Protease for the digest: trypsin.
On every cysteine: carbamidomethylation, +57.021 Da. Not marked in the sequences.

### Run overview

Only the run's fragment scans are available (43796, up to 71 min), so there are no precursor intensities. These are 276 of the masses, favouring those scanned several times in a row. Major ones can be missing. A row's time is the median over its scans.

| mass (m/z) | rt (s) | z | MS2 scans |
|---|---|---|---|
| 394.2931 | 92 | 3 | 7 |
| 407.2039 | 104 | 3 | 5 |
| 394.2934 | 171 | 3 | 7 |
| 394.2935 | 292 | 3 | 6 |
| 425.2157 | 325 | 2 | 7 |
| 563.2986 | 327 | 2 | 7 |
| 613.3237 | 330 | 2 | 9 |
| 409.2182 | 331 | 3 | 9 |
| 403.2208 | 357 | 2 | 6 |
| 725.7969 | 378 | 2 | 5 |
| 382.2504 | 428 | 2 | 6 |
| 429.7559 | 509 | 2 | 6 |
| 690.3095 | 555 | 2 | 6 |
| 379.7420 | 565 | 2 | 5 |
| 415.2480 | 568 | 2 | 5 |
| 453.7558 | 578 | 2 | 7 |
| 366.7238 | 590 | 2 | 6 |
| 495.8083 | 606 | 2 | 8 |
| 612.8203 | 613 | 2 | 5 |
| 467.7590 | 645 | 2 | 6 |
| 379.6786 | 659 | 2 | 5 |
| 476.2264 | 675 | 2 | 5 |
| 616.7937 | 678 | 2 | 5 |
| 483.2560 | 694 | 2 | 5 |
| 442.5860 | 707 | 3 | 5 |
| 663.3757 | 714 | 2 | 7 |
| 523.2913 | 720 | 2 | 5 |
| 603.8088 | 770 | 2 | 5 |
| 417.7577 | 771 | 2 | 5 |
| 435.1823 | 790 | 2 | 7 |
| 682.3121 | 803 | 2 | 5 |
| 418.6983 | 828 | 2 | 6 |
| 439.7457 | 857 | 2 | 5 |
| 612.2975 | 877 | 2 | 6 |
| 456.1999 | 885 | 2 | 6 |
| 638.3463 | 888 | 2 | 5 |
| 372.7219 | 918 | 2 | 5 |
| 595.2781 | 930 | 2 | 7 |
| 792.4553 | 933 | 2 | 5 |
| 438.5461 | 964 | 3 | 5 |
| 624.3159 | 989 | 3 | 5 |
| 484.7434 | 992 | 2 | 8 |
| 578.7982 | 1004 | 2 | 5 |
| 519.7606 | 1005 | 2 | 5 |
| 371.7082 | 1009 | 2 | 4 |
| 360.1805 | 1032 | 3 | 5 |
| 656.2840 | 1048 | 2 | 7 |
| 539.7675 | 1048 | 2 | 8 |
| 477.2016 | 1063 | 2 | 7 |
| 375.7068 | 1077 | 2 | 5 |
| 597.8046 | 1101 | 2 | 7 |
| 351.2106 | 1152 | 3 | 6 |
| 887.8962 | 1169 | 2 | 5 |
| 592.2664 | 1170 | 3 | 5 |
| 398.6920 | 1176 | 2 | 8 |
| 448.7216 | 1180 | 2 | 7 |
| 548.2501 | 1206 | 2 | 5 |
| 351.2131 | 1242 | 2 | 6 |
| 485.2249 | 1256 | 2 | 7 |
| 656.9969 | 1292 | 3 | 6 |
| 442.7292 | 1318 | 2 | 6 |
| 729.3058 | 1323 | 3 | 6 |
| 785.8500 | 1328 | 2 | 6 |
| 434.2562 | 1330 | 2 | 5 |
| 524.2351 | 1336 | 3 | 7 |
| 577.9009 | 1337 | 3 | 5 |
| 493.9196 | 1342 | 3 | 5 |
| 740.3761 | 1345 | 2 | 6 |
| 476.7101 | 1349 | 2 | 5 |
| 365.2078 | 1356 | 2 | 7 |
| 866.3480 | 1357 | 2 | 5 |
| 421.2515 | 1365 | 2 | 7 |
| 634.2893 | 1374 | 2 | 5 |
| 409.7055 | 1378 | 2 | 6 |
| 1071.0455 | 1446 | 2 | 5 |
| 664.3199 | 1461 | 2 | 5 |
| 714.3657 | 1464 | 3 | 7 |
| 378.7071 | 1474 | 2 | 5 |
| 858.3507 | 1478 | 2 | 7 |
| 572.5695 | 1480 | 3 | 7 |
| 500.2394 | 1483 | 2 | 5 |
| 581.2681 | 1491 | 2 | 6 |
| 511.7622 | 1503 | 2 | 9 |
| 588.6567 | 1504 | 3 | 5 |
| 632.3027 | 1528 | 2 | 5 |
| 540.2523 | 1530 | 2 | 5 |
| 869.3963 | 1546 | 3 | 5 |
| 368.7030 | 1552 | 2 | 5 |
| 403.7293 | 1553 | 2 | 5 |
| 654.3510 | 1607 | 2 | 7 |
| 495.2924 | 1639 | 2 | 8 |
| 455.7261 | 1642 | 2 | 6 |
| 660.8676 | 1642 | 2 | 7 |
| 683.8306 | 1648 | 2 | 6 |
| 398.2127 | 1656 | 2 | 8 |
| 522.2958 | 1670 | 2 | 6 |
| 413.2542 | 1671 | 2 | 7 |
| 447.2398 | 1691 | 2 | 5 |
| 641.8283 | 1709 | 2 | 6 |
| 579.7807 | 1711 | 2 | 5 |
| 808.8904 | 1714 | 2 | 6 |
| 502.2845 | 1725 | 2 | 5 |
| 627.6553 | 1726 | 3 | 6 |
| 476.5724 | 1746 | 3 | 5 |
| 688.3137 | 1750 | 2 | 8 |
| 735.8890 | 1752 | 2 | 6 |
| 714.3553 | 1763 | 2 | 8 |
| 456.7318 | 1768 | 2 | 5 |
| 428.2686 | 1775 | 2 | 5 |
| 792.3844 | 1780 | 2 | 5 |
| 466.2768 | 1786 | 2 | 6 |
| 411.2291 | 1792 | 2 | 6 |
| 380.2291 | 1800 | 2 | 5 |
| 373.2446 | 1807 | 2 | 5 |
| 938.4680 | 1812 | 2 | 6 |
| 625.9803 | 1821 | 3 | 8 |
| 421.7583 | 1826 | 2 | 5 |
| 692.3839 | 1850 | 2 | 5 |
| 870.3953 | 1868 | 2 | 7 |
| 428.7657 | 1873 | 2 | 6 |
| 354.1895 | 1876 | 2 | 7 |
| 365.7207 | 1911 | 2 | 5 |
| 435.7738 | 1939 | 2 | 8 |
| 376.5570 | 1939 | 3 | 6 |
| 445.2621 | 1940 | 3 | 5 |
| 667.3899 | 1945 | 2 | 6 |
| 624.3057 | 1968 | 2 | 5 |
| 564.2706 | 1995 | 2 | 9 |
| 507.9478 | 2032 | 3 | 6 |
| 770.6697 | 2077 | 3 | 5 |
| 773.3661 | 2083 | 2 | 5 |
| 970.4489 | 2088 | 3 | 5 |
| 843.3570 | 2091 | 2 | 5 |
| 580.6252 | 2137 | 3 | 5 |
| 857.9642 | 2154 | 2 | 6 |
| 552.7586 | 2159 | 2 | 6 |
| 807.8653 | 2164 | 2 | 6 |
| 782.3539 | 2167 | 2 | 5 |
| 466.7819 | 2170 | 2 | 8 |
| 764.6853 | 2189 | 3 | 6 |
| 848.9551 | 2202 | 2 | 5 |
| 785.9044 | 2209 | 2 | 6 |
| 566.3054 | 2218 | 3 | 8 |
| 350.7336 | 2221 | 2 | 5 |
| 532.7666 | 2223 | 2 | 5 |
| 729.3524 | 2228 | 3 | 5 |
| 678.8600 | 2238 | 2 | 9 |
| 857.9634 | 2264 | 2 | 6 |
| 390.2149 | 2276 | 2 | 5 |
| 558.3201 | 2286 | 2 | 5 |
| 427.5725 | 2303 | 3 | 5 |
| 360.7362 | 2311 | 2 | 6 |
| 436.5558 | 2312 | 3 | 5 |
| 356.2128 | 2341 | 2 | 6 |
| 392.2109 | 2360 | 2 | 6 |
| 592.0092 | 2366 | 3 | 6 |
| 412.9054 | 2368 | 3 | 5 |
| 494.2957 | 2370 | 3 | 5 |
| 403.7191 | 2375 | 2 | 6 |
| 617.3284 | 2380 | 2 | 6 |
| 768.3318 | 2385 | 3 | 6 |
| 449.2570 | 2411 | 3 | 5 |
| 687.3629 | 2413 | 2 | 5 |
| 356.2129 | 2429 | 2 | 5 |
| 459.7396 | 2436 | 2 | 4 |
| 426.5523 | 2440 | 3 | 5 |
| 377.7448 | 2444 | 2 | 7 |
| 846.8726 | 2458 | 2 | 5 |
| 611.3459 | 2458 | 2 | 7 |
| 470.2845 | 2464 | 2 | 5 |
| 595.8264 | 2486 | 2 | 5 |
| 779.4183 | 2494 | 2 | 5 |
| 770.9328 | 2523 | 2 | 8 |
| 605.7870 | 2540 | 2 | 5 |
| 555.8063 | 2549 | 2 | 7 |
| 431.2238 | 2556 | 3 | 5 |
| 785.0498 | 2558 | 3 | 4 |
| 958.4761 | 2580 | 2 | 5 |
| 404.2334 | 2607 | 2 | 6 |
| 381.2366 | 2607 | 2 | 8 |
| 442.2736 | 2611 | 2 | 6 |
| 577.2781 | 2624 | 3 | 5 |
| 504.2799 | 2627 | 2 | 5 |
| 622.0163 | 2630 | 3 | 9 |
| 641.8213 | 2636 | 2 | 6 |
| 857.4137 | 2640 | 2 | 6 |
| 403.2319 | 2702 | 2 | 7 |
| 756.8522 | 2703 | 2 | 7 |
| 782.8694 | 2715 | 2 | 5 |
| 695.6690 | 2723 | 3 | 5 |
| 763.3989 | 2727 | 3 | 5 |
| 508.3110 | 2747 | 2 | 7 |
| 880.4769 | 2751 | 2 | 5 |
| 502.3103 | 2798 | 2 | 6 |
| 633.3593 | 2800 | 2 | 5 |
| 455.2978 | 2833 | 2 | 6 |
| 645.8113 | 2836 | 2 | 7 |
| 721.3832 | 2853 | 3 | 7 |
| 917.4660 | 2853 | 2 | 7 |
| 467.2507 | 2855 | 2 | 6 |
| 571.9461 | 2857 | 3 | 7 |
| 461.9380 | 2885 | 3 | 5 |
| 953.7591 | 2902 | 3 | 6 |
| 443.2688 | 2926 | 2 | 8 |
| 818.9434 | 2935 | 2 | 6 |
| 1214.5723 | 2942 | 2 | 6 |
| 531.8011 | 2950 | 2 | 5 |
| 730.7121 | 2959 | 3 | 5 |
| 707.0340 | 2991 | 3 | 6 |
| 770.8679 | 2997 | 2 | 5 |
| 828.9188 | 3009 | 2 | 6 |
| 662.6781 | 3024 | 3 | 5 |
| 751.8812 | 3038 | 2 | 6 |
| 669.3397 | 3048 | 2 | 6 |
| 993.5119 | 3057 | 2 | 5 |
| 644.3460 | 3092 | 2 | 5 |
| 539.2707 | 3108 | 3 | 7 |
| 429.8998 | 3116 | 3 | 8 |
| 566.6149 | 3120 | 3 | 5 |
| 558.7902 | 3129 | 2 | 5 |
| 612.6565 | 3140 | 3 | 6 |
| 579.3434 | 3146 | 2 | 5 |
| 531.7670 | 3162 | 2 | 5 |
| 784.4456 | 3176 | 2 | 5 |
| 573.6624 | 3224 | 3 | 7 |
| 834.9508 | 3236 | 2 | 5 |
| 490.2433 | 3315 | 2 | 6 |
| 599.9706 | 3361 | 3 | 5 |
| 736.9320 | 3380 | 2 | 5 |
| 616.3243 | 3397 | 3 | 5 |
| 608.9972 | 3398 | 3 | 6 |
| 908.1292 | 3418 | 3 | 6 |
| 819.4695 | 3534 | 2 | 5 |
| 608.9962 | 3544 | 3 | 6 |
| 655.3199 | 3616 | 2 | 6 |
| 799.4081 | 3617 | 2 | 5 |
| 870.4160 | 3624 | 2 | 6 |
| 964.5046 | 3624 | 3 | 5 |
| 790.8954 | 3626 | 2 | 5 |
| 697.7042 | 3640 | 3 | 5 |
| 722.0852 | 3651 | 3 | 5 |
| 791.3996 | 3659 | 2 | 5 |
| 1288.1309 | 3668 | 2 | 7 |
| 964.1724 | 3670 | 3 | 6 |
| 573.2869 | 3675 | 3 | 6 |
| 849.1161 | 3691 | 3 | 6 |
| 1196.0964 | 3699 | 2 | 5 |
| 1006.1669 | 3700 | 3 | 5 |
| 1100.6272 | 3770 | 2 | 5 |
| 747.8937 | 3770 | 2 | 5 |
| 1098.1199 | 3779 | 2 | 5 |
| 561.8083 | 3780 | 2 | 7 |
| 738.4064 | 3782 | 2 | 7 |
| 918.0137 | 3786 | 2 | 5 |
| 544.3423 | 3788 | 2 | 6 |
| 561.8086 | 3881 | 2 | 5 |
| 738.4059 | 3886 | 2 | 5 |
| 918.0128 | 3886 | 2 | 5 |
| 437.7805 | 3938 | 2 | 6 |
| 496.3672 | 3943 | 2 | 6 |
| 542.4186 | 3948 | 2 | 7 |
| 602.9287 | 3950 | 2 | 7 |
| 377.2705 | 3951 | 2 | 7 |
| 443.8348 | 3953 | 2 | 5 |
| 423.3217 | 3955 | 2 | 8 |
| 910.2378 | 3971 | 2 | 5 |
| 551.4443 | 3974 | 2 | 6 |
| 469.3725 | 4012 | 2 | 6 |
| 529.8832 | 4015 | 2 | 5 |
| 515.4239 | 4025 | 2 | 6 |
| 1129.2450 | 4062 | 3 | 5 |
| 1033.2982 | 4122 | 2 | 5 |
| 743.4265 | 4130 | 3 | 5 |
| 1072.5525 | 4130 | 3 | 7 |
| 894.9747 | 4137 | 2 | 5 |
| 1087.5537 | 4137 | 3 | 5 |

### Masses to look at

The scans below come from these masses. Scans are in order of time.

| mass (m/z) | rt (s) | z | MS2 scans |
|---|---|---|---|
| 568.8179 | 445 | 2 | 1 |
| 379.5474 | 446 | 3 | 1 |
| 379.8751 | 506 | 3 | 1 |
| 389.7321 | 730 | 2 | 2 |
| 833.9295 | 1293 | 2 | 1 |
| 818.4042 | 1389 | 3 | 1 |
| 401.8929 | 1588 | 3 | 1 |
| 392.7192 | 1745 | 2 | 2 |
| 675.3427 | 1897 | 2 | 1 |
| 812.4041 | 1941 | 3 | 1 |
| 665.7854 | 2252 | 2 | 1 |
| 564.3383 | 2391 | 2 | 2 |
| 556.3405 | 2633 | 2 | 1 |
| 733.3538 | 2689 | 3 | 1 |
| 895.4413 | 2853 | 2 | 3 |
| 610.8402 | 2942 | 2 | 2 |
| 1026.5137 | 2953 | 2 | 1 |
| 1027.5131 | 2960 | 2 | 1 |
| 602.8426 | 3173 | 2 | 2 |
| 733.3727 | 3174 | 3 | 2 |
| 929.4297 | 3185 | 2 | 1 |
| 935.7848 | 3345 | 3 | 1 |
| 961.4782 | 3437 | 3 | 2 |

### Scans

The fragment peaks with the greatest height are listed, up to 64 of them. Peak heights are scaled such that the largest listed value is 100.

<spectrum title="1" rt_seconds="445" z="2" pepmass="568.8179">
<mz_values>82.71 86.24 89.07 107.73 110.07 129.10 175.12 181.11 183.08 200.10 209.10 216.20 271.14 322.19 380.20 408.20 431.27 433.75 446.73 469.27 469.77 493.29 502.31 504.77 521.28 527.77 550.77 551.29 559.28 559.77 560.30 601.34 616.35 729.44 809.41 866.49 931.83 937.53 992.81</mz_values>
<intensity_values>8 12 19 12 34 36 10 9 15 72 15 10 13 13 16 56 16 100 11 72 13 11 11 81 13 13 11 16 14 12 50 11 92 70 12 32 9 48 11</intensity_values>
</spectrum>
Possible identities:
  AQAHINAGARK (prob. 99%)
Annotated peaks: {"y4": 431.27, "y5": 502.31, "y6": 616.35, "y7": 729.44, "y8": 866.49, "y8^2": 433.75, "y9": 937.53, "y9^2": 469.27, "b2": 200.10, "b3": 271.14, "b4": 408.20, "b5": 521.28, "y1-H2O": 129.10, "b2-NH3": 183.08, "a4": 380.20, "a5": 493.29, "prec-NH3^2": 560.30, "int AH": 209.10, "int AHI": 322.19, "H immonium": 110.07}

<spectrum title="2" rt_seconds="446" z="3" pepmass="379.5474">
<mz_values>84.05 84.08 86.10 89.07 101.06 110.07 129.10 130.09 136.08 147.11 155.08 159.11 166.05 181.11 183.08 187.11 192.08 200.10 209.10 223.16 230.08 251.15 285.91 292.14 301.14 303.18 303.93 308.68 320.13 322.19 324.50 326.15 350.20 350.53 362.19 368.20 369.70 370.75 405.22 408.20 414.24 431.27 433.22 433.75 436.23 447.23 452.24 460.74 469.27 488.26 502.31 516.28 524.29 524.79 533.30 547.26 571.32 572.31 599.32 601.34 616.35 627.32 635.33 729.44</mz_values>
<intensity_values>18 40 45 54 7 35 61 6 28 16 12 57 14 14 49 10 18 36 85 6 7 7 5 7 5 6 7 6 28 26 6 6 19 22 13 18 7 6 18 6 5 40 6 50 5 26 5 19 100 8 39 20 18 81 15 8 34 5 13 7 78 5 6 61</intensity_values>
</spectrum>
Same neutral mass as scan 1, at another charge and at about the same time. Recurring here: scan 1's b2, b4, y4, y5, y6, y7, y8^2 and y9^2.
Possible identities:
  AQAHINAGARK (prob. 99%)
Annotated peaks: {"y1": 147.11, "y4": 431.27, "y5": 502.31, "y6": 616.35, "y6^2": 308.68, "y7": 729.44, "y8^2": 433.75, "y9^2": 469.27, "y10^2": 533.30, "b2": 200.10, "b4": 408.20, "b6": 635.33, "y1-H2O": 129.10, "y1-NH3": 130.09, "y4-NH3": 414.24, "y6-NH3": 599.32, "y10-NH3^2": 524.79, "b2-NH3": 183.08, "int AH-CO": 181.11, "int AH": 209.10, "int HI-CO": 223.16, "int HI": 251.15, "int AHI": 322.19, "int AHIN": 436.23, "Q-NH3 immonium": 84.05, "K-NH3 immonium": 84.08, "L/I immonium": 86.10, "H immonium": 110.07}

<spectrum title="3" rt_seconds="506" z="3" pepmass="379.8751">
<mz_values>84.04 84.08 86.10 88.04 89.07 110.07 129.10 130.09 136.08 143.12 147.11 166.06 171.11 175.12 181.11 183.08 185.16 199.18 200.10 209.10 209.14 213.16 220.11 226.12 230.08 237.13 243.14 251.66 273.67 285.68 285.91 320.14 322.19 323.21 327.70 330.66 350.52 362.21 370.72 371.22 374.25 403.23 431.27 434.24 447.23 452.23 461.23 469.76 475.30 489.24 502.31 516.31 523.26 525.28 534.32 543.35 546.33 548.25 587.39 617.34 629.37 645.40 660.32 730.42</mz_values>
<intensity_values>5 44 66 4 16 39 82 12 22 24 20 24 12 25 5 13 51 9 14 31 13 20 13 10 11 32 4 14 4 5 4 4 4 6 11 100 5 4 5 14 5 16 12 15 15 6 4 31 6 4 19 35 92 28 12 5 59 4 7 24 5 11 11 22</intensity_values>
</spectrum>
Relative to scan 1, the neutral mass is about 0.98 Da heavier. The peaks in common include that scan's b2, y4 and y5. Shifted by that mass, divided by the ion's charge: scan 1's y6 to 617.34, y7 to 730.42, y8^2 to 434.24, y9^2 to 469.76.
Possible identities:
  AQAHIN[+0.9840]AGARK (prob. 99%)
Annotated peaks: {"y1": 147.11, "y3": 374.25, "y4": 431.27, "y5": 502.31, "y5^2": 251.66, "y6": 617.34, "y7": 730.42, "y8^2": 434.24, "y9^2": 469.76, "b2": 200.10, "y1-H2O": 129.10, "y1-NH3": 130.09, "y10-NH3^2": 525.28, "b2-NH3": 183.08, "a3": 243.14, "int AHI": 322.19, "Q-NH3 immonium": 84.04, "K-NH3 immonium": 84.08, "L/I immonium": 86.10, "H immonium": 110.07}

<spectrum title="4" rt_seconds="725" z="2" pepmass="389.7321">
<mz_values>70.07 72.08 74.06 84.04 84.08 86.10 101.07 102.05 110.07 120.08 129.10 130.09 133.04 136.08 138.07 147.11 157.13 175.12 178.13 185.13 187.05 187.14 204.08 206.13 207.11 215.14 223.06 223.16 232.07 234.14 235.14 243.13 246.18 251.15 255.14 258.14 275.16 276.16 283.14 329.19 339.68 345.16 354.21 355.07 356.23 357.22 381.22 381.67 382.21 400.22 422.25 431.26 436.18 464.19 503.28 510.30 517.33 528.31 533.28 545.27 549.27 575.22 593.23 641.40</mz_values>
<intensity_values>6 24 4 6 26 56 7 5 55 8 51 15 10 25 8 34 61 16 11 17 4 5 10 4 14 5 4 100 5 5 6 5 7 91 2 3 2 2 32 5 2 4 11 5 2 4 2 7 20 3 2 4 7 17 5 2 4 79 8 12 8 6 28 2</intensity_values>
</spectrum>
Possible identities:
  HLPGQVK (prob. 99%)
Annotated peaks: {"y1": 147.11, "y2": 246.18, "y4": 431.26, "y5": 528.31, "y6": 641.40, "b2": 251.15, "b5": 533.28, "y1-H2O": 129.10, "y1-NH3": 130.09, "y3-H2O": 356.23, "y3-NH3": 357.22, "a2": 223.16, "prec-NH3^2": 381.22, "int PGQ": 283.14, "int PGQV": 382.21, "P immonium": 70.07, "V immonium": 72.08, "Q-NH3 immonium": 84.04, "K-NH3 immonium": 84.08, "L/I immonium": 86.10, "Q immonium": 101.07, "H immonium": 110.07}

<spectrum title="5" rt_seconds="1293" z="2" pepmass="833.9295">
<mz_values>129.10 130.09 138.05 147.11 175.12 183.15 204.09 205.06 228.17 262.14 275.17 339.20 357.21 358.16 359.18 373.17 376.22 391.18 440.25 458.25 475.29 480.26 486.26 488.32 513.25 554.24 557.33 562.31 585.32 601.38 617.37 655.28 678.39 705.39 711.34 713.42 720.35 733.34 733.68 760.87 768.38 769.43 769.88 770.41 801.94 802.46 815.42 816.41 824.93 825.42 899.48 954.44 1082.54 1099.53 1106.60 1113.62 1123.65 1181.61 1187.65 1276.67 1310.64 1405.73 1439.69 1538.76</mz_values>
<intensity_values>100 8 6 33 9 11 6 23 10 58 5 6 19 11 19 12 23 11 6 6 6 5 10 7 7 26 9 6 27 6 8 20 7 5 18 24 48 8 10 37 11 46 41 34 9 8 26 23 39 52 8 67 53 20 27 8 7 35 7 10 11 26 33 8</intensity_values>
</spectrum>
Possible identities:
  KVEEVKGELTYEDK (prob. 99%)
Annotated peaks: {"y1": 147.11, "y2": 262.14, "y3": 391.18, "y4": 554.24, "y5": 655.28, "y6": 768.38, "y8": 954.44, "y9": 1082.54, "y10": 1181.61, "y11": 1310.64, "y12": 1439.69, "y12^2": 720.35, "y13": 1538.76, "y13^2": 769.88, "b2": 228.17, "b3": 357.21, "b4": 486.26, "b5": 585.32, "b6": 713.42, "b8": 899.48, "b10": 1113.62, "b11": 1276.67, "b12": 1405.73, "b13^2": 760.87, "y1-H2O": 129.10, "y1-NH3": 130.09, "y3-H2O": 373.17, "y12-H2O^2": 711.34, "b3-H2O": 339.20, "a5": 557.33, "prec-H2O^2": 824.93, "prec-NH3^2": 825.42, "int VEE": 358.16}

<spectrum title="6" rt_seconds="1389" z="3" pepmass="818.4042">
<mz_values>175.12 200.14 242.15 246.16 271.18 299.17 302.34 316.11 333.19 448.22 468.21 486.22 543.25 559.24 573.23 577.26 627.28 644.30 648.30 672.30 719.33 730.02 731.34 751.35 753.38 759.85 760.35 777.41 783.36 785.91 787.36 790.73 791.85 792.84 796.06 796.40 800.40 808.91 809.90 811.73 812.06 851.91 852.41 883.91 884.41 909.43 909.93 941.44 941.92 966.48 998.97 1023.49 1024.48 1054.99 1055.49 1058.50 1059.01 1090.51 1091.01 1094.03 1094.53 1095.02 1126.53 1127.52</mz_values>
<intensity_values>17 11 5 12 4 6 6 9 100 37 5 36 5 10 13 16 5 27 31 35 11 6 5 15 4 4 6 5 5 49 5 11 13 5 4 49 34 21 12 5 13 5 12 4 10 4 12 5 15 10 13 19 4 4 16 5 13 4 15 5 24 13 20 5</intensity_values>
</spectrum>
Possible identities:
  AKAANLDAIHDTVHEM[+15.9949]ARDEAR selected as M+3 (prob. 70%)
  AKAAN[+0.9840]LDAIHDTVHEM[+15.9949]ARDEAR selected as M+2 (prob. 15%)
  none of these (prob. 15%)
Deamidation and a 13C precursor both add about 1 Da.
Annotated peaks (first sequence): {"y1": 175.12, "y2": 246.16, "y13^2": 791.85, "y15^2": 883.91, "y16^2": 941.44, "y18^2": 1054.99, "y19^2": 1090.51, "b2": 200.14, "b3": 271.18, "y7-CH4SO": 800.40, "y13-CH4SO^2": 759.85, "y15-CH4SO^2": 851.91, "y16-CH4SO^2": 909.43, "prec-CH4SO^3": 796.06, "prec-NH3^3": 811.73, "y13-CH4SO^2 M+1": 760.35, "prec-CH4SO^3 M+1": 796.40, "prec-NH3^3 M+1": 812.06, "y15-CH4SO^2 M+1": 852.41, "y15^2 M+1": 884.41, "y16-CH4SO^2 M+1": 909.93, "y18^2 M+1": 1055.49, "y19^2 M+1": 1091.01}

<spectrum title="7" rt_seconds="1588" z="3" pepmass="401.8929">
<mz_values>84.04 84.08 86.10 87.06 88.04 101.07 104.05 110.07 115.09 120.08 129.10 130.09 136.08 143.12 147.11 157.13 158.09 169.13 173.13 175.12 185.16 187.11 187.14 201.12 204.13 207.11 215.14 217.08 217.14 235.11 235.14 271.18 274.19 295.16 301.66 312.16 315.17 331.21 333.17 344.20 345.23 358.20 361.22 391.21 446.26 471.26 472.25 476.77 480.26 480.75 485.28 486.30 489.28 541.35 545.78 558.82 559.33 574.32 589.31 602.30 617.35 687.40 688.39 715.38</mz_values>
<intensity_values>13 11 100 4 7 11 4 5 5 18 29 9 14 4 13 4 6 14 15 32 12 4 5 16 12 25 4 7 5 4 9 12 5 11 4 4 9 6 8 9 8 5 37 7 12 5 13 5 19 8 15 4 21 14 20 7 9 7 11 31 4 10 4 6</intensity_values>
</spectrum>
Possible identities:
  SFRPNLQSVR (prob. 99%)
Annotated peaks: {"y1": 175.12, "y2": 274.19, "y3": 361.22, "y4": 489.28, "y8^2": 485.28, "y9^2": 558.82, "b2": 235.11, "b3": 391.21, "b5": 602.30, "b5^2": 301.66, "b6": 715.38, "b6^2": 358.20, "y1-NH3": 158.09, "y4-H2O": 471.26, "y4-NH3": 472.25, "y8-NH3^2": 476.77, "a2": 207.11, "a6": 687.40, "int SV": 187.11, "int QSV": 315.17, "Q-NH3 immonium": 84.04, "L/I immonium": 86.10, "N immonium": 87.06, "Q immonium": 101.07, "F immonium": 120.08}

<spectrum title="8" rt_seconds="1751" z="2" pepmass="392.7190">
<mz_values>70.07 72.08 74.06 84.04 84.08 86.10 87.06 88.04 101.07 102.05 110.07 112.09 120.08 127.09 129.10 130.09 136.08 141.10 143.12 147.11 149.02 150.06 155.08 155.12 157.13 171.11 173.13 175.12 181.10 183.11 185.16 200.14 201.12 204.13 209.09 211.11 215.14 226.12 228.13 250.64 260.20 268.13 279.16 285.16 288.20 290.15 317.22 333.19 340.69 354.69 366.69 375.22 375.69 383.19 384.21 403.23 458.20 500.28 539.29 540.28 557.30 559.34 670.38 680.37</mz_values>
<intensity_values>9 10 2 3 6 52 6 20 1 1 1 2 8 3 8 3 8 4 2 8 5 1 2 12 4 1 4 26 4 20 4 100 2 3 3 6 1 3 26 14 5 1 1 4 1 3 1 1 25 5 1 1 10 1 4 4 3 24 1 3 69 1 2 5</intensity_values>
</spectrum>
Possible identities:
  NLGPLDR (prob. 99%)
Annotated peaks: {"y1": 175.12, "y2": 290.15, "y3": 403.23, "y4": 500.28, "y4^2": 250.64, "y5": 557.30, "y5^2": 279.16, "y6": 670.38, "b2": 228.13, "b3": 285.16, "y5-H2O": 539.29, "y5-NH3": 540.28, "b2-NH3": 211.11, "b3-NH3": 268.13, "a1": 87.06, "a2": 200.14, "prec-NH3^2": 384.21, "int GP-CO": 127.09, "int LG-CO": 143.12, "int GP": 155.08, "int LG": 171.11, "int GPLD": 383.19, "P immonium": 70.07, "L/I immonium": 86.10, "D immonium": 88.04, "R-NH3 immonium": 112.09}

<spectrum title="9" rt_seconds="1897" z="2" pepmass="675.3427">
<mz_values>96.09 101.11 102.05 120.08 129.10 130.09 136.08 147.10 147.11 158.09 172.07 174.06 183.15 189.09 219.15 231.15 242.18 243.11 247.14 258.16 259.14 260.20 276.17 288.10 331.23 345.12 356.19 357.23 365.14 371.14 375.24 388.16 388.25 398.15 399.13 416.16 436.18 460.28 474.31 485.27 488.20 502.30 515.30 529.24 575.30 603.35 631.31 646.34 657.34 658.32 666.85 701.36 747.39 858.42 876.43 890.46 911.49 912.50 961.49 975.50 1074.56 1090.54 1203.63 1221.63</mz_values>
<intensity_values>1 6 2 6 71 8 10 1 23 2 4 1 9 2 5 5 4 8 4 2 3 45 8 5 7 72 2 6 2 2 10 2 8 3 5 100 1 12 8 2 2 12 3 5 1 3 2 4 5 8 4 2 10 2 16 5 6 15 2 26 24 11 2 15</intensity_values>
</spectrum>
Possible identities: unassigned
A peptide near this m/z would explain some peaks: KFVVETADAEIK [z=2] - y1 147.11, y2 260.20, b2 276.17, b3 375.24, y4 460.28, b4 474.31, y5 575.30, b5 603.35, y6 646.34, y7 747.39, y8 876.43, b8 890.46, y9 975.50, y10 1074.56, b10 1090.54, b11 1203.63, y11 1221.63

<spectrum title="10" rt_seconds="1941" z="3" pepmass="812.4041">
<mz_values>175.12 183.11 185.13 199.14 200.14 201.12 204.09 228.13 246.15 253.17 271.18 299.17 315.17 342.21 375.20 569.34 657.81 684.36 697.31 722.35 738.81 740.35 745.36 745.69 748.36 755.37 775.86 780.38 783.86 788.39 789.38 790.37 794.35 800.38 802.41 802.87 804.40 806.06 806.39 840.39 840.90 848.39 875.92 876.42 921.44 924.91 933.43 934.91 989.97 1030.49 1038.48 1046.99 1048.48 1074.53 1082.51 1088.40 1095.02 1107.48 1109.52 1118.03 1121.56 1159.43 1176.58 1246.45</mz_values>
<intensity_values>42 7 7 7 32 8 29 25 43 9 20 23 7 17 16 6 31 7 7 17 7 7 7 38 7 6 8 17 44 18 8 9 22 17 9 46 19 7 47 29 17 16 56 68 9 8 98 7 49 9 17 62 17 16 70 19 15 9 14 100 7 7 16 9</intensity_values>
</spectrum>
Possible identities:
  AKAANLDAIHDTVHEMARDEAR selected as M+1 (prob. 99%)
Annotated peaks: {"y1": 175.12, "y2": 246.15, "y3": 375.20, "y7": 848.39, "y11^2": 657.81, "y13^2": 783.86, "y14^2": 840.39, "y15^2": 875.92, "y16^2": 933.43, "y17^2": 989.97, "y18^2": 1046.99, "y19^2": 1082.51, "y20^2": 1118.03, "y20^3": 745.69, "y21^3": 788.39, "b2": 200.14, "b3": 271.18, "b4": 342.21, "b6": 569.34, "b7": 684.36, "b19^2": 1030.49, "b20^2": 1095.02, "y16-NH3^2": 924.91, "y18-NH3^2": 1038.48, "y20-NH3^2": 1109.52, "b2-NH3": 183.11, "b3-H2O": 253.17, "prec-H2O^3": 806.06, "prec-NH3^3": 806.39, "int AI": 185.13, "int TV": 201.12, "int NL": 228.13, "int ANL": 299.17, "y15^2 M+1": 876.42}

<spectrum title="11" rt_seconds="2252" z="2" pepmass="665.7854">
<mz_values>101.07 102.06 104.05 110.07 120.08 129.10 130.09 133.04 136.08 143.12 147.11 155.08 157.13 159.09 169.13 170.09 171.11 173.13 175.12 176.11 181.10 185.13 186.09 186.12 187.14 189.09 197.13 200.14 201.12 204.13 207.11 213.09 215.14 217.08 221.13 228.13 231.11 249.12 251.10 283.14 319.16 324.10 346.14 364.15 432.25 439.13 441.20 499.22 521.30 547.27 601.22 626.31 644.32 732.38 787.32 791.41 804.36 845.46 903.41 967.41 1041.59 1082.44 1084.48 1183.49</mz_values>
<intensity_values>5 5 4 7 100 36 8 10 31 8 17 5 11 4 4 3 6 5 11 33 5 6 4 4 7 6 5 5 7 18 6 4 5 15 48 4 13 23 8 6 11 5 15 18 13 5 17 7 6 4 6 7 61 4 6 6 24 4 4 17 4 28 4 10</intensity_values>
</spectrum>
Possible identities:
  FTDYCPDLDGK (prob. 99%)
Annotated peaks: {"y1": 147.11, "y2": 204.13, "y3": 319.16, "y4": 432.25, "y5": 547.27, "y6": 644.32, "y7": 804.36, "y8": 967.41, "y9": 1082.44, "y10": 1183.49, "b2": 249.12, "b3": 364.15, "y1-H2O": 129.10, "y1-NH3": 130.09, "y2-H2O": 186.12, "y6-H2O": 626.31, "b2-H2O": 231.11, "b3-H2O": 346.14, "a2": 221.13, "int TD-CO": 189.09, "int PD": 213.09, "int TD": 217.08, "int YC": 324.10, "int DYC": 439.13, "int PDLD": 441.20, "F immonium": 120.08, "C(cam) immonium": 133.04, "Y immonium": 136.08}

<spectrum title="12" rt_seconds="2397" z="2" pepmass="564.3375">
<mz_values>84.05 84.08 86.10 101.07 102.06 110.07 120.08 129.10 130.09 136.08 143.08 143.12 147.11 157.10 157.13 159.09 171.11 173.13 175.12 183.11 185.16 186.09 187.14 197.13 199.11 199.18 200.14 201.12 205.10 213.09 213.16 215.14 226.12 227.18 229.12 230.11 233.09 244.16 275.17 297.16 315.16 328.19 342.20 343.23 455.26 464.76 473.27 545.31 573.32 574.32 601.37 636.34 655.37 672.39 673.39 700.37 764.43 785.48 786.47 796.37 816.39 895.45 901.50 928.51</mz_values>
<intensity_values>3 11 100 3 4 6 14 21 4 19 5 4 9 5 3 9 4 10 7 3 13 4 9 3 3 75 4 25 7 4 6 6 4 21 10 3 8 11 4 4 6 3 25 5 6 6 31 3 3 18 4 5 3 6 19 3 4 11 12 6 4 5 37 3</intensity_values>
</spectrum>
Possible identities: no reliable match

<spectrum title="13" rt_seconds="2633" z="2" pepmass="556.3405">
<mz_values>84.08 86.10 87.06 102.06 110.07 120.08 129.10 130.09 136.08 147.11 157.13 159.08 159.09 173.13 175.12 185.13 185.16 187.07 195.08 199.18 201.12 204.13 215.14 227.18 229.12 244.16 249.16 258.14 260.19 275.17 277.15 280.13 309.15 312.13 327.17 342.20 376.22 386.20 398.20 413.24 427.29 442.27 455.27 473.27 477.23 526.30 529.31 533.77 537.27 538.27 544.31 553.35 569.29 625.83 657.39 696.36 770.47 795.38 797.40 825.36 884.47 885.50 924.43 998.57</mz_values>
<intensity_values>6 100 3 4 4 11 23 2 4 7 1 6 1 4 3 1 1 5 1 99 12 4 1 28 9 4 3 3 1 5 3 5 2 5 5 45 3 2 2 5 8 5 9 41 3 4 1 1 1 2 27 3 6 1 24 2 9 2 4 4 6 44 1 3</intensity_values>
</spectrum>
Possible identities:
  LIDIIAPTQK (prob. 99%)
Annotated peaks: {"y1": 147.11, "y2": 275.17, "y3": 376.22, "y4": 473.27, "y5": 544.31, "y6": 657.39, "y7": 770.47, "y8": 885.50, "b2": 227.18, "b3": 342.20, "y1-H2O": 129.10, "y1-NH3": 130.09, "y2-NH3": 258.14, "y5-H2O": 526.30, "a2": 199.18, "int IA-CO": 157.13, "int IA": 185.13, "int ID-CO": 201.12, "int ID": 229.12, "int PTQ-H2O": 309.15, "int PTQ": 327.17, "int APTQ": 398.20, "int DIIA": 413.24, "K-NH3 immonium": 84.08, "L/I immonium": 86.10}

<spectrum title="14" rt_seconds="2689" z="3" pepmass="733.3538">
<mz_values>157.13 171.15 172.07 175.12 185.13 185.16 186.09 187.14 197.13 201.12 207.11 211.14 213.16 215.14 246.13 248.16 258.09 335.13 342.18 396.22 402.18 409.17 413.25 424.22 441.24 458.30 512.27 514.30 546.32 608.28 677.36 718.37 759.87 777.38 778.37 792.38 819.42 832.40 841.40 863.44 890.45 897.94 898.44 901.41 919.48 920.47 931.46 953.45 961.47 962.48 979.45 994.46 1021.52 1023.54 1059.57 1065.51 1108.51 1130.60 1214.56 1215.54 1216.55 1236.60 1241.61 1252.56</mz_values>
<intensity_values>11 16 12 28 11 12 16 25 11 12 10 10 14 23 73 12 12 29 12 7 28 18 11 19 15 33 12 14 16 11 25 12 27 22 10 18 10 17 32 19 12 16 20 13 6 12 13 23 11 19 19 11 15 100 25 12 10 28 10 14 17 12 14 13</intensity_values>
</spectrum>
Possible identities:
  GFKSDIEIAQECTMEPITK selected as M+1 (prob. 80%)
  GFKSDIEIAQ[+0.9840]ECTMEPITK (prob. 5%)
Deamidation and a 13C precursor both add about 1 Da.
Annotated peaks (first sequence): {"y2": 248.16, "y4": 458.30, "y6": 718.37, "y7": 819.42, "y8": 979.45, "y9": 1108.51, "b7": 777.38, "b8": 890.45}

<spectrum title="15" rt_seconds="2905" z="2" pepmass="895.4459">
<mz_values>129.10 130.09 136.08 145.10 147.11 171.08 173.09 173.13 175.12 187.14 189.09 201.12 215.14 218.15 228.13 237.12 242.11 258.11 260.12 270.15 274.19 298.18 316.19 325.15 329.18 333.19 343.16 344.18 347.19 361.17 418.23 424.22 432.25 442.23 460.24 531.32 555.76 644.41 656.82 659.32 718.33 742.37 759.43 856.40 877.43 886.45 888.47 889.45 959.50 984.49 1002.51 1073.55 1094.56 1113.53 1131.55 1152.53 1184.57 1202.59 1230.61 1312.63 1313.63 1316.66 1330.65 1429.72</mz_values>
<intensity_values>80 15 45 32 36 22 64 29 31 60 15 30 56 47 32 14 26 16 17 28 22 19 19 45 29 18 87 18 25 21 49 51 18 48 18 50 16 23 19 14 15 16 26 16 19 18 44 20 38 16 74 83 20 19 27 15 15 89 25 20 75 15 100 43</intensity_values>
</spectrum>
Possible identities:
  LGSVSTGEVVADFVHDR selected as M+2 (prob. 45%)
  ESQLQEADLQVDKER selected as M+2 (prob. 15%)
  none of these (prob. 40%)
More than one sequence is compatible with the scan.
Annotated peaks (first sequence): {"y1": 175.12}

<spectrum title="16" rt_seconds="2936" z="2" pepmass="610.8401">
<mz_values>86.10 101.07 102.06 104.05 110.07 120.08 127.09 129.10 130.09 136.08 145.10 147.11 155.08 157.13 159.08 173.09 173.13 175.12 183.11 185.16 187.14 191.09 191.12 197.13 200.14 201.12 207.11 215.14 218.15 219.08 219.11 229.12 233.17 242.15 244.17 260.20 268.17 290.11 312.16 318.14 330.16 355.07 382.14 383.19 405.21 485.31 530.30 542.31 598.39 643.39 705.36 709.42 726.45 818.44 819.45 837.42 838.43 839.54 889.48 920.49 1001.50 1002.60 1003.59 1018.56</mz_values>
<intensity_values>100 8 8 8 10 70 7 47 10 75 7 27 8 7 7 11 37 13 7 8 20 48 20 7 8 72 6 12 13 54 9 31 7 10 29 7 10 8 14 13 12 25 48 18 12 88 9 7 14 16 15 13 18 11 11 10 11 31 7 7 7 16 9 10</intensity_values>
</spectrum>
Possible identities:
  M[+15.9949]AYLQIPGIAK (prob. 99%)
Annotated peaks: {"y1": 147.11, "y2": 218.15, "y5": 485.31, "y6": 598.39, "y7": 726.45, "y8": 839.54, "y9": 1002.60, "b2": 219.08, "b3": 382.14, "y1-H2O": 129.10, "y1-NH3": 130.09, "y2-H2O": 200.14, "y2-NH3": 201.12, "y7-NH3": 709.42, "b2-CH4SO": 155.08, "b3-CH4SO": 318.14, "a2": 191.09, "int LQ": 242.15, "int IPG": 268.17, "int YLQ": 405.21, "L/I immonium": 86.10, "Q immonium": 101.07, "M immonium": 104.05, "Y immonium": 136.08}

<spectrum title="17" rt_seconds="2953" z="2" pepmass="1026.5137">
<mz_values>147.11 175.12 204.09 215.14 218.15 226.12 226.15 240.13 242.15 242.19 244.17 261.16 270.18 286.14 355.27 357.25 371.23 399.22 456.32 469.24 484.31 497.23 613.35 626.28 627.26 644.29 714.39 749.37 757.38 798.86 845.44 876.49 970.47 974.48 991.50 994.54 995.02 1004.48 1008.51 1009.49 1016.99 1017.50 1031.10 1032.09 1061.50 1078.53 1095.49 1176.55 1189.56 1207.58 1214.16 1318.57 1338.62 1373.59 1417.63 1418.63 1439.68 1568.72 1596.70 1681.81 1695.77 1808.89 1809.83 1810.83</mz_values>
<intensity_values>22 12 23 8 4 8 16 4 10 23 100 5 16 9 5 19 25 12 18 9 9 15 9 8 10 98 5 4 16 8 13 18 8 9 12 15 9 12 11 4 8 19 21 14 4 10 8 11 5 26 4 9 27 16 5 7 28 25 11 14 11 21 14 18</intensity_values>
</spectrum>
Possible identities:
  LKEIETM[+15.9949]EADGTFDVLPK (prob. 99%)
Annotated peaks: {"y1": 147.11, "y2": 244.17, "y3": 357.25, "y4": 456.32, "y8": 876.49, "y9": 991.50, "y12": 1338.62, "y13": 1439.68, "y14": 1568.72, "y15": 1681.81, "y16": 1810.83, "b2": 242.19, "b3": 371.23, "b4": 484.31, "b5": 613.35, "b6": 714.39, "b9": 1061.50, "b10": 1176.55, "b14": 1596.70, "b14^2": 798.86, "b15": 1695.77, "b16": 1808.89, "y2-H2O": 226.15, "y9-NH3": 974.48, "prec-H2O^2": 1017.50}

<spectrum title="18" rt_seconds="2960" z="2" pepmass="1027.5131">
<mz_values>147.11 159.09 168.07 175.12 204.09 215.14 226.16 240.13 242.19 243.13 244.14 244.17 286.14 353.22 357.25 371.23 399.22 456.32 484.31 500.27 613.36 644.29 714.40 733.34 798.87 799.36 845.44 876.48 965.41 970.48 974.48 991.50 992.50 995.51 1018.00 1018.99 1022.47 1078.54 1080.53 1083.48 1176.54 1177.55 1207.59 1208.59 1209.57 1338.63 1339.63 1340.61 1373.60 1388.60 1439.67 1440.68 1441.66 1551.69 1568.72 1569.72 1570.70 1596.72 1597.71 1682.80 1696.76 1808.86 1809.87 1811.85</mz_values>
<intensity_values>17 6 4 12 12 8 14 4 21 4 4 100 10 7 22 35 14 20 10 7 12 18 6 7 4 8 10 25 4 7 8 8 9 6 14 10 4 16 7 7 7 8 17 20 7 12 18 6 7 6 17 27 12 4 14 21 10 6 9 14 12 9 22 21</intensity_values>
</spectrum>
Possible identities:
  LKEIETM[+15.9949]EADGTFDVLPK selected as M+2 (prob. 99%)
Annotated peaks: {"y1": 147.11, "y2": 244.17, "y3": 357.25, "y4": 456.32, "y8": 876.48, "y9": 991.50, "y12": 1338.63, "y13": 1439.67, "y14": 1568.72, "b2": 242.19, "b3": 371.23, "b4": 484.31, "b5": 613.36, "b6": 714.40, "b10": 1176.54, "b14": 1596.72, "b14^2": 798.87, "b16": 1808.86, "y2-H2O": 226.16, "y9-NH3": 974.48, "y14-NH3": 1551.69, "b3-H2O": 353.22, "prec-NH3^2": 1018.00, "int EI-CO": 215.14, "int EI": 243.13, "int KEIE": 500.27, "y9 M+1": 992.50, "b10 M+1": 1177.55, "y12 M+1": 1339.63, "y13 M+1": 1440.68, "y14 M+1": 1569.72, "b14 M+1": 1597.71, "b16 M+1": 1809.87}

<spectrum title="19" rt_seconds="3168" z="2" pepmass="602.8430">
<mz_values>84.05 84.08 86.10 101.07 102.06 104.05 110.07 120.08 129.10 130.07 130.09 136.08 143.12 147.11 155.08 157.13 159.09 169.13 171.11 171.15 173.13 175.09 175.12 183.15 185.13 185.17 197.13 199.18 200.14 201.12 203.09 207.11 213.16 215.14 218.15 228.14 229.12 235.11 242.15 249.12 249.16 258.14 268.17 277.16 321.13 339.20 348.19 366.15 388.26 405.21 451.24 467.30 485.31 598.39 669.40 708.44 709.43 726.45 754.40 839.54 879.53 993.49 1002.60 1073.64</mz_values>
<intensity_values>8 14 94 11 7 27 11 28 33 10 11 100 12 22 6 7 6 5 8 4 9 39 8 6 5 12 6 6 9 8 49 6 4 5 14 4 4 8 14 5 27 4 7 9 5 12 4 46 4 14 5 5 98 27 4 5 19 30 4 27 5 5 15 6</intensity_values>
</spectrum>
Against scan 16, this peptide measures about 15.99 Da lighter. Recurring here: that scan's y1, y2, y5, y6, y7, y8 and y9. Shifted by that mass: that scan's b2 to 203.09, b3 to 366.15.
Possible identities:
  MAYLQIPGIAK (prob. 99%)
Annotated peaks: {"y1": 147.11, "y2": 218.15, "y4": 388.26, "y5": 485.31, "y6": 598.39, "y7": 726.45, "y8": 839.54, "y9": 1002.60, "y10": 1073.64, "b2": 203.09, "b3": 366.15, "y1-H2O": 129.10, "y1-NH3": 130.09, "y2-H2O": 200.14, "y2-NH3": 201.12, "y7-NH3": 709.43, "a2": 175.09, "int GI-CO": 143.12, "int PG": 155.08, "int IA-CO": 157.13, "int GI": 171.11, "int IA": 185.13, "int AY-CO": 207.11, "int AY": 235.11, "int LQ": 242.15, "int YL-CO": 249.16, "int IPG": 268.17, "int YL": 277.16, "int QIP": 339.20, "int AYL": 348.19, "int YLQ": 405.21, "Q-NH3 immonium": 84.05, "K-NH3 immonium": 84.08, "L/I immonium": 86.10, "Q immonium": 101.07, "M immonium": 104.05, "Y immonium": 136.08}

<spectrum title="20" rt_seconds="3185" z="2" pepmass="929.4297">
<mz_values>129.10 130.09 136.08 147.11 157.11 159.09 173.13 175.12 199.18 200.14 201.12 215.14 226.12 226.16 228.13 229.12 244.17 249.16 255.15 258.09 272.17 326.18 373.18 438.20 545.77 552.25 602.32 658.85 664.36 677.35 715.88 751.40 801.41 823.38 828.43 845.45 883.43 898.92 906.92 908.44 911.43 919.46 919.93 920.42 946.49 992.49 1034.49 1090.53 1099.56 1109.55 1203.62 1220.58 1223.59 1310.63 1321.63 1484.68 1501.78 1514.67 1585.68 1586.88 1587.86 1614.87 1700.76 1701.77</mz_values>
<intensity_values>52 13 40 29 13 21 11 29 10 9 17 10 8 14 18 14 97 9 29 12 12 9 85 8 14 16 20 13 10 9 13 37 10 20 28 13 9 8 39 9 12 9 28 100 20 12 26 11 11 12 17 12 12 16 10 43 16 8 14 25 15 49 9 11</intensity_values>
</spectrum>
Possible identities:
  RTDYTWPCTWFAPR selected as M+1 (prob. 99%)
Annotated peaks: {"y1": 175.12, "y2": 272.17, "y8": 1034.49, "y9": 1220.58, "y10": 1321.63, "y11": 1484.68, "y13": 1700.76, "b3": 373.18, "b6": 823.38, "b7": 920.42, "b11": 1514.67, "b12": 1585.68, "y1-H2O": 157.11, "y2-NH3": 255.15, "y3-NH3": 326.18, "prec-H2O^2": 919.93, "Y immonium": 136.08, "W immonium": 159.09, "y13 M+1": 1701.77}

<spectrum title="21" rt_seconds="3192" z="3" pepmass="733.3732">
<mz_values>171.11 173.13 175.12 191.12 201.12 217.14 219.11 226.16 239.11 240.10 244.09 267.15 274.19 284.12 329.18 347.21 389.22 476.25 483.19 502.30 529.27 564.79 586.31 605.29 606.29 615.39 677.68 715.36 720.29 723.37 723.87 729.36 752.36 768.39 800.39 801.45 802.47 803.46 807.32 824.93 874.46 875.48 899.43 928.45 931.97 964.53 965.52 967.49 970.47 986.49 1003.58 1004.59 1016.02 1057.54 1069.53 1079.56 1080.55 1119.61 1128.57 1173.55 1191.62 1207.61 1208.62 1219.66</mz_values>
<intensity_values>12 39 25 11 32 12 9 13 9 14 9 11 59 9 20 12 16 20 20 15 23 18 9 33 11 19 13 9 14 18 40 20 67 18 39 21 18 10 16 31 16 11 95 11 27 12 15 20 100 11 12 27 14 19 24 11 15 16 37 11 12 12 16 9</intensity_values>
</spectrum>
Possible identities: no peptide assigned

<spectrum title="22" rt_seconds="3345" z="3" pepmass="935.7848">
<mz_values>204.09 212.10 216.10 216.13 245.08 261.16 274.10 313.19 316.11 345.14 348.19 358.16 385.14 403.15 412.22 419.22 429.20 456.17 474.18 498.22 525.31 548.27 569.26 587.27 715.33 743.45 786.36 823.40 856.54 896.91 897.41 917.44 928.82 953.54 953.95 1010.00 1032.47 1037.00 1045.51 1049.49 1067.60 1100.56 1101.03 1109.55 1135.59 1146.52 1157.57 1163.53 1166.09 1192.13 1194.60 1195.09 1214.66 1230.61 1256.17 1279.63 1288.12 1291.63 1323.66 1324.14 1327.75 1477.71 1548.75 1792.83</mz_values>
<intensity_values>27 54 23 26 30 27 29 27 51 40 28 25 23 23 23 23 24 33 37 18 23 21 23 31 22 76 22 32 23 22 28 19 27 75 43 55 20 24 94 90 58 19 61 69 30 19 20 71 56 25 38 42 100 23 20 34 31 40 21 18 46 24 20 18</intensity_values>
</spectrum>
Possible identities:
  ASADELQAIIDEAWKNPEFQEASKN selected as M+1 (prob. 99%)
Annotated peaks: {"y2": 261.16, "y3": 348.19, "y4": 419.22, "y5": 548.27, "y7": 823.40, "y9": 1049.49, "y10": 1163.53, "y11": 1291.63, "y12": 1477.71, "y13": 1548.75, "y15": 1792.83, "y15^2": 896.91, "y17^2": 1010.00, "y18^2": 1045.51, "y19^2": 1109.55, "y20^2": 1166.09, "y21^2": 1230.61, "y22^2": 1288.12, "b4": 345.14, "b5": 474.18, "b6": 587.27, "b7": 715.33, "b8": 786.36, "y9-NH3": 1032.47, "y10-NH3": 1146.52, "y18-NH3^2": 1037.00, "y19-NH3^2": 1101.03, "y20-NH3^2": 1157.57, "b3-H2O": 212.10, "b5-H2O": 456.17, "b6-H2O": 569.26, "int SK": 216.13, "int DE": 245.08, "int SAD": 274.10, "int LQA": 313.19, "int ADE": 316.11, "int DEL": 358.16, "int SADE": 403.15, "y15^2 M+1": 897.41}

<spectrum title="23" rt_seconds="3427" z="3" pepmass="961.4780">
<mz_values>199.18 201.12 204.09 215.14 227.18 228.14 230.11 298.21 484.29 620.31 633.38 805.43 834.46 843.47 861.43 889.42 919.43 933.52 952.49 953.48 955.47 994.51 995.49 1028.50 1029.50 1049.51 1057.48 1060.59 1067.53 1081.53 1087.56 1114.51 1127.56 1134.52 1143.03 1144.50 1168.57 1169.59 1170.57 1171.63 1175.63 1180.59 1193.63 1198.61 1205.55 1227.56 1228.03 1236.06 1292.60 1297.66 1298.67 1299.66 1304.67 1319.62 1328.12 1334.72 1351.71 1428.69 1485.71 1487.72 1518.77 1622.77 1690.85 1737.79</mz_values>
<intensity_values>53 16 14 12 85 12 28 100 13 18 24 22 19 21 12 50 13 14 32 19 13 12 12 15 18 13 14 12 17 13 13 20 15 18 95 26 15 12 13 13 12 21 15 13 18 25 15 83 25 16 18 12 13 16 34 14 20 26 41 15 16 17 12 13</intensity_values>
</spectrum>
Possible identities:
  LLALWGNNYVDHGPYSEFGDLLTMR selected as M+1 (prob. 99%)
Annotated peaks: {"y5": 633.38, "y7": 805.43, "y8": 952.49, "y9": 1081.53, "y10": 1168.57, "y12": 1428.69, "y13": 1485.71, "y14": 1622.77, "y15": 1737.79, "y18^2": 1057.48, "y19^2": 1114.51, "y20^2": 1143.03, "y21^2": 1236.06, "y22^2": 1292.60, "y23^2": 1328.12, "b2": 227.18, "b3": 298.21, "y21-NH3^2": 1227.56, "y23-NH3^2": 1319.62, "a2": 199.18, "prec-NH3^3": 955.47, "int LT": 215.14, "int LALW": 484.29}

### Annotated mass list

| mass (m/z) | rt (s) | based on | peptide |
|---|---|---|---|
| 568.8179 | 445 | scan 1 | AQAHINAGARK |
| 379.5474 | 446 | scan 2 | AQAHINAGARK |
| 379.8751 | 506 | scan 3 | AQAHIN[+0.9840]AGARK |
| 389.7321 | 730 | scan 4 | HLPGQVK |
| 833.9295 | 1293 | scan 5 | KVEEVKGELTYEDK |
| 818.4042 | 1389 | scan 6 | AKAANLDAIHDTVHEM[+15.9949]ARDEAR selected as M+3 (uncertain) |
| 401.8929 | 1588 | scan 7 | SFRPNLQSVR |
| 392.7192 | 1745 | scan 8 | NLGPLDR |
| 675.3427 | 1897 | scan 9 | not assigned |
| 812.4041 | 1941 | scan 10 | AKAANLDAIHDTVHEMARDEAR selected as M+1 |
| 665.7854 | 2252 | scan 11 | FTDYCPDLDGK |
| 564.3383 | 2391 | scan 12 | not assigned |
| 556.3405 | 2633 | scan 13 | LIDIIAPTQK |
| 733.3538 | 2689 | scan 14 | GFKSDIEIAQECTMEPITK selected as M+1 (uncertain) |
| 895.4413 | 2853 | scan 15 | LGSVSTGEVVADFVHDR selected as M+2 (only a guess) |
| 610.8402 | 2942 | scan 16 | M[+15.9949]AYLQIPGIAK |
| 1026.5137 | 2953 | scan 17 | LKEIETM[+15.9949]EADGTFDVLPK |
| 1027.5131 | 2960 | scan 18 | LKEIETM[+15.9949]EADGTFDVLPK selected as M+2 |
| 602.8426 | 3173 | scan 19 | MAYLQIPGIAK |
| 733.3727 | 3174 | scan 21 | not assigned |
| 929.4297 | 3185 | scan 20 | RTDYTWPCTWFAPR selected as M+1 |
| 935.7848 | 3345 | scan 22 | ASADELQAIIDEAWKNPEFQEASKN selected as M+1 |
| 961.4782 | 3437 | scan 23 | LLALWGNNYVDHGPYSEFGDLLTMR selected as M+1 |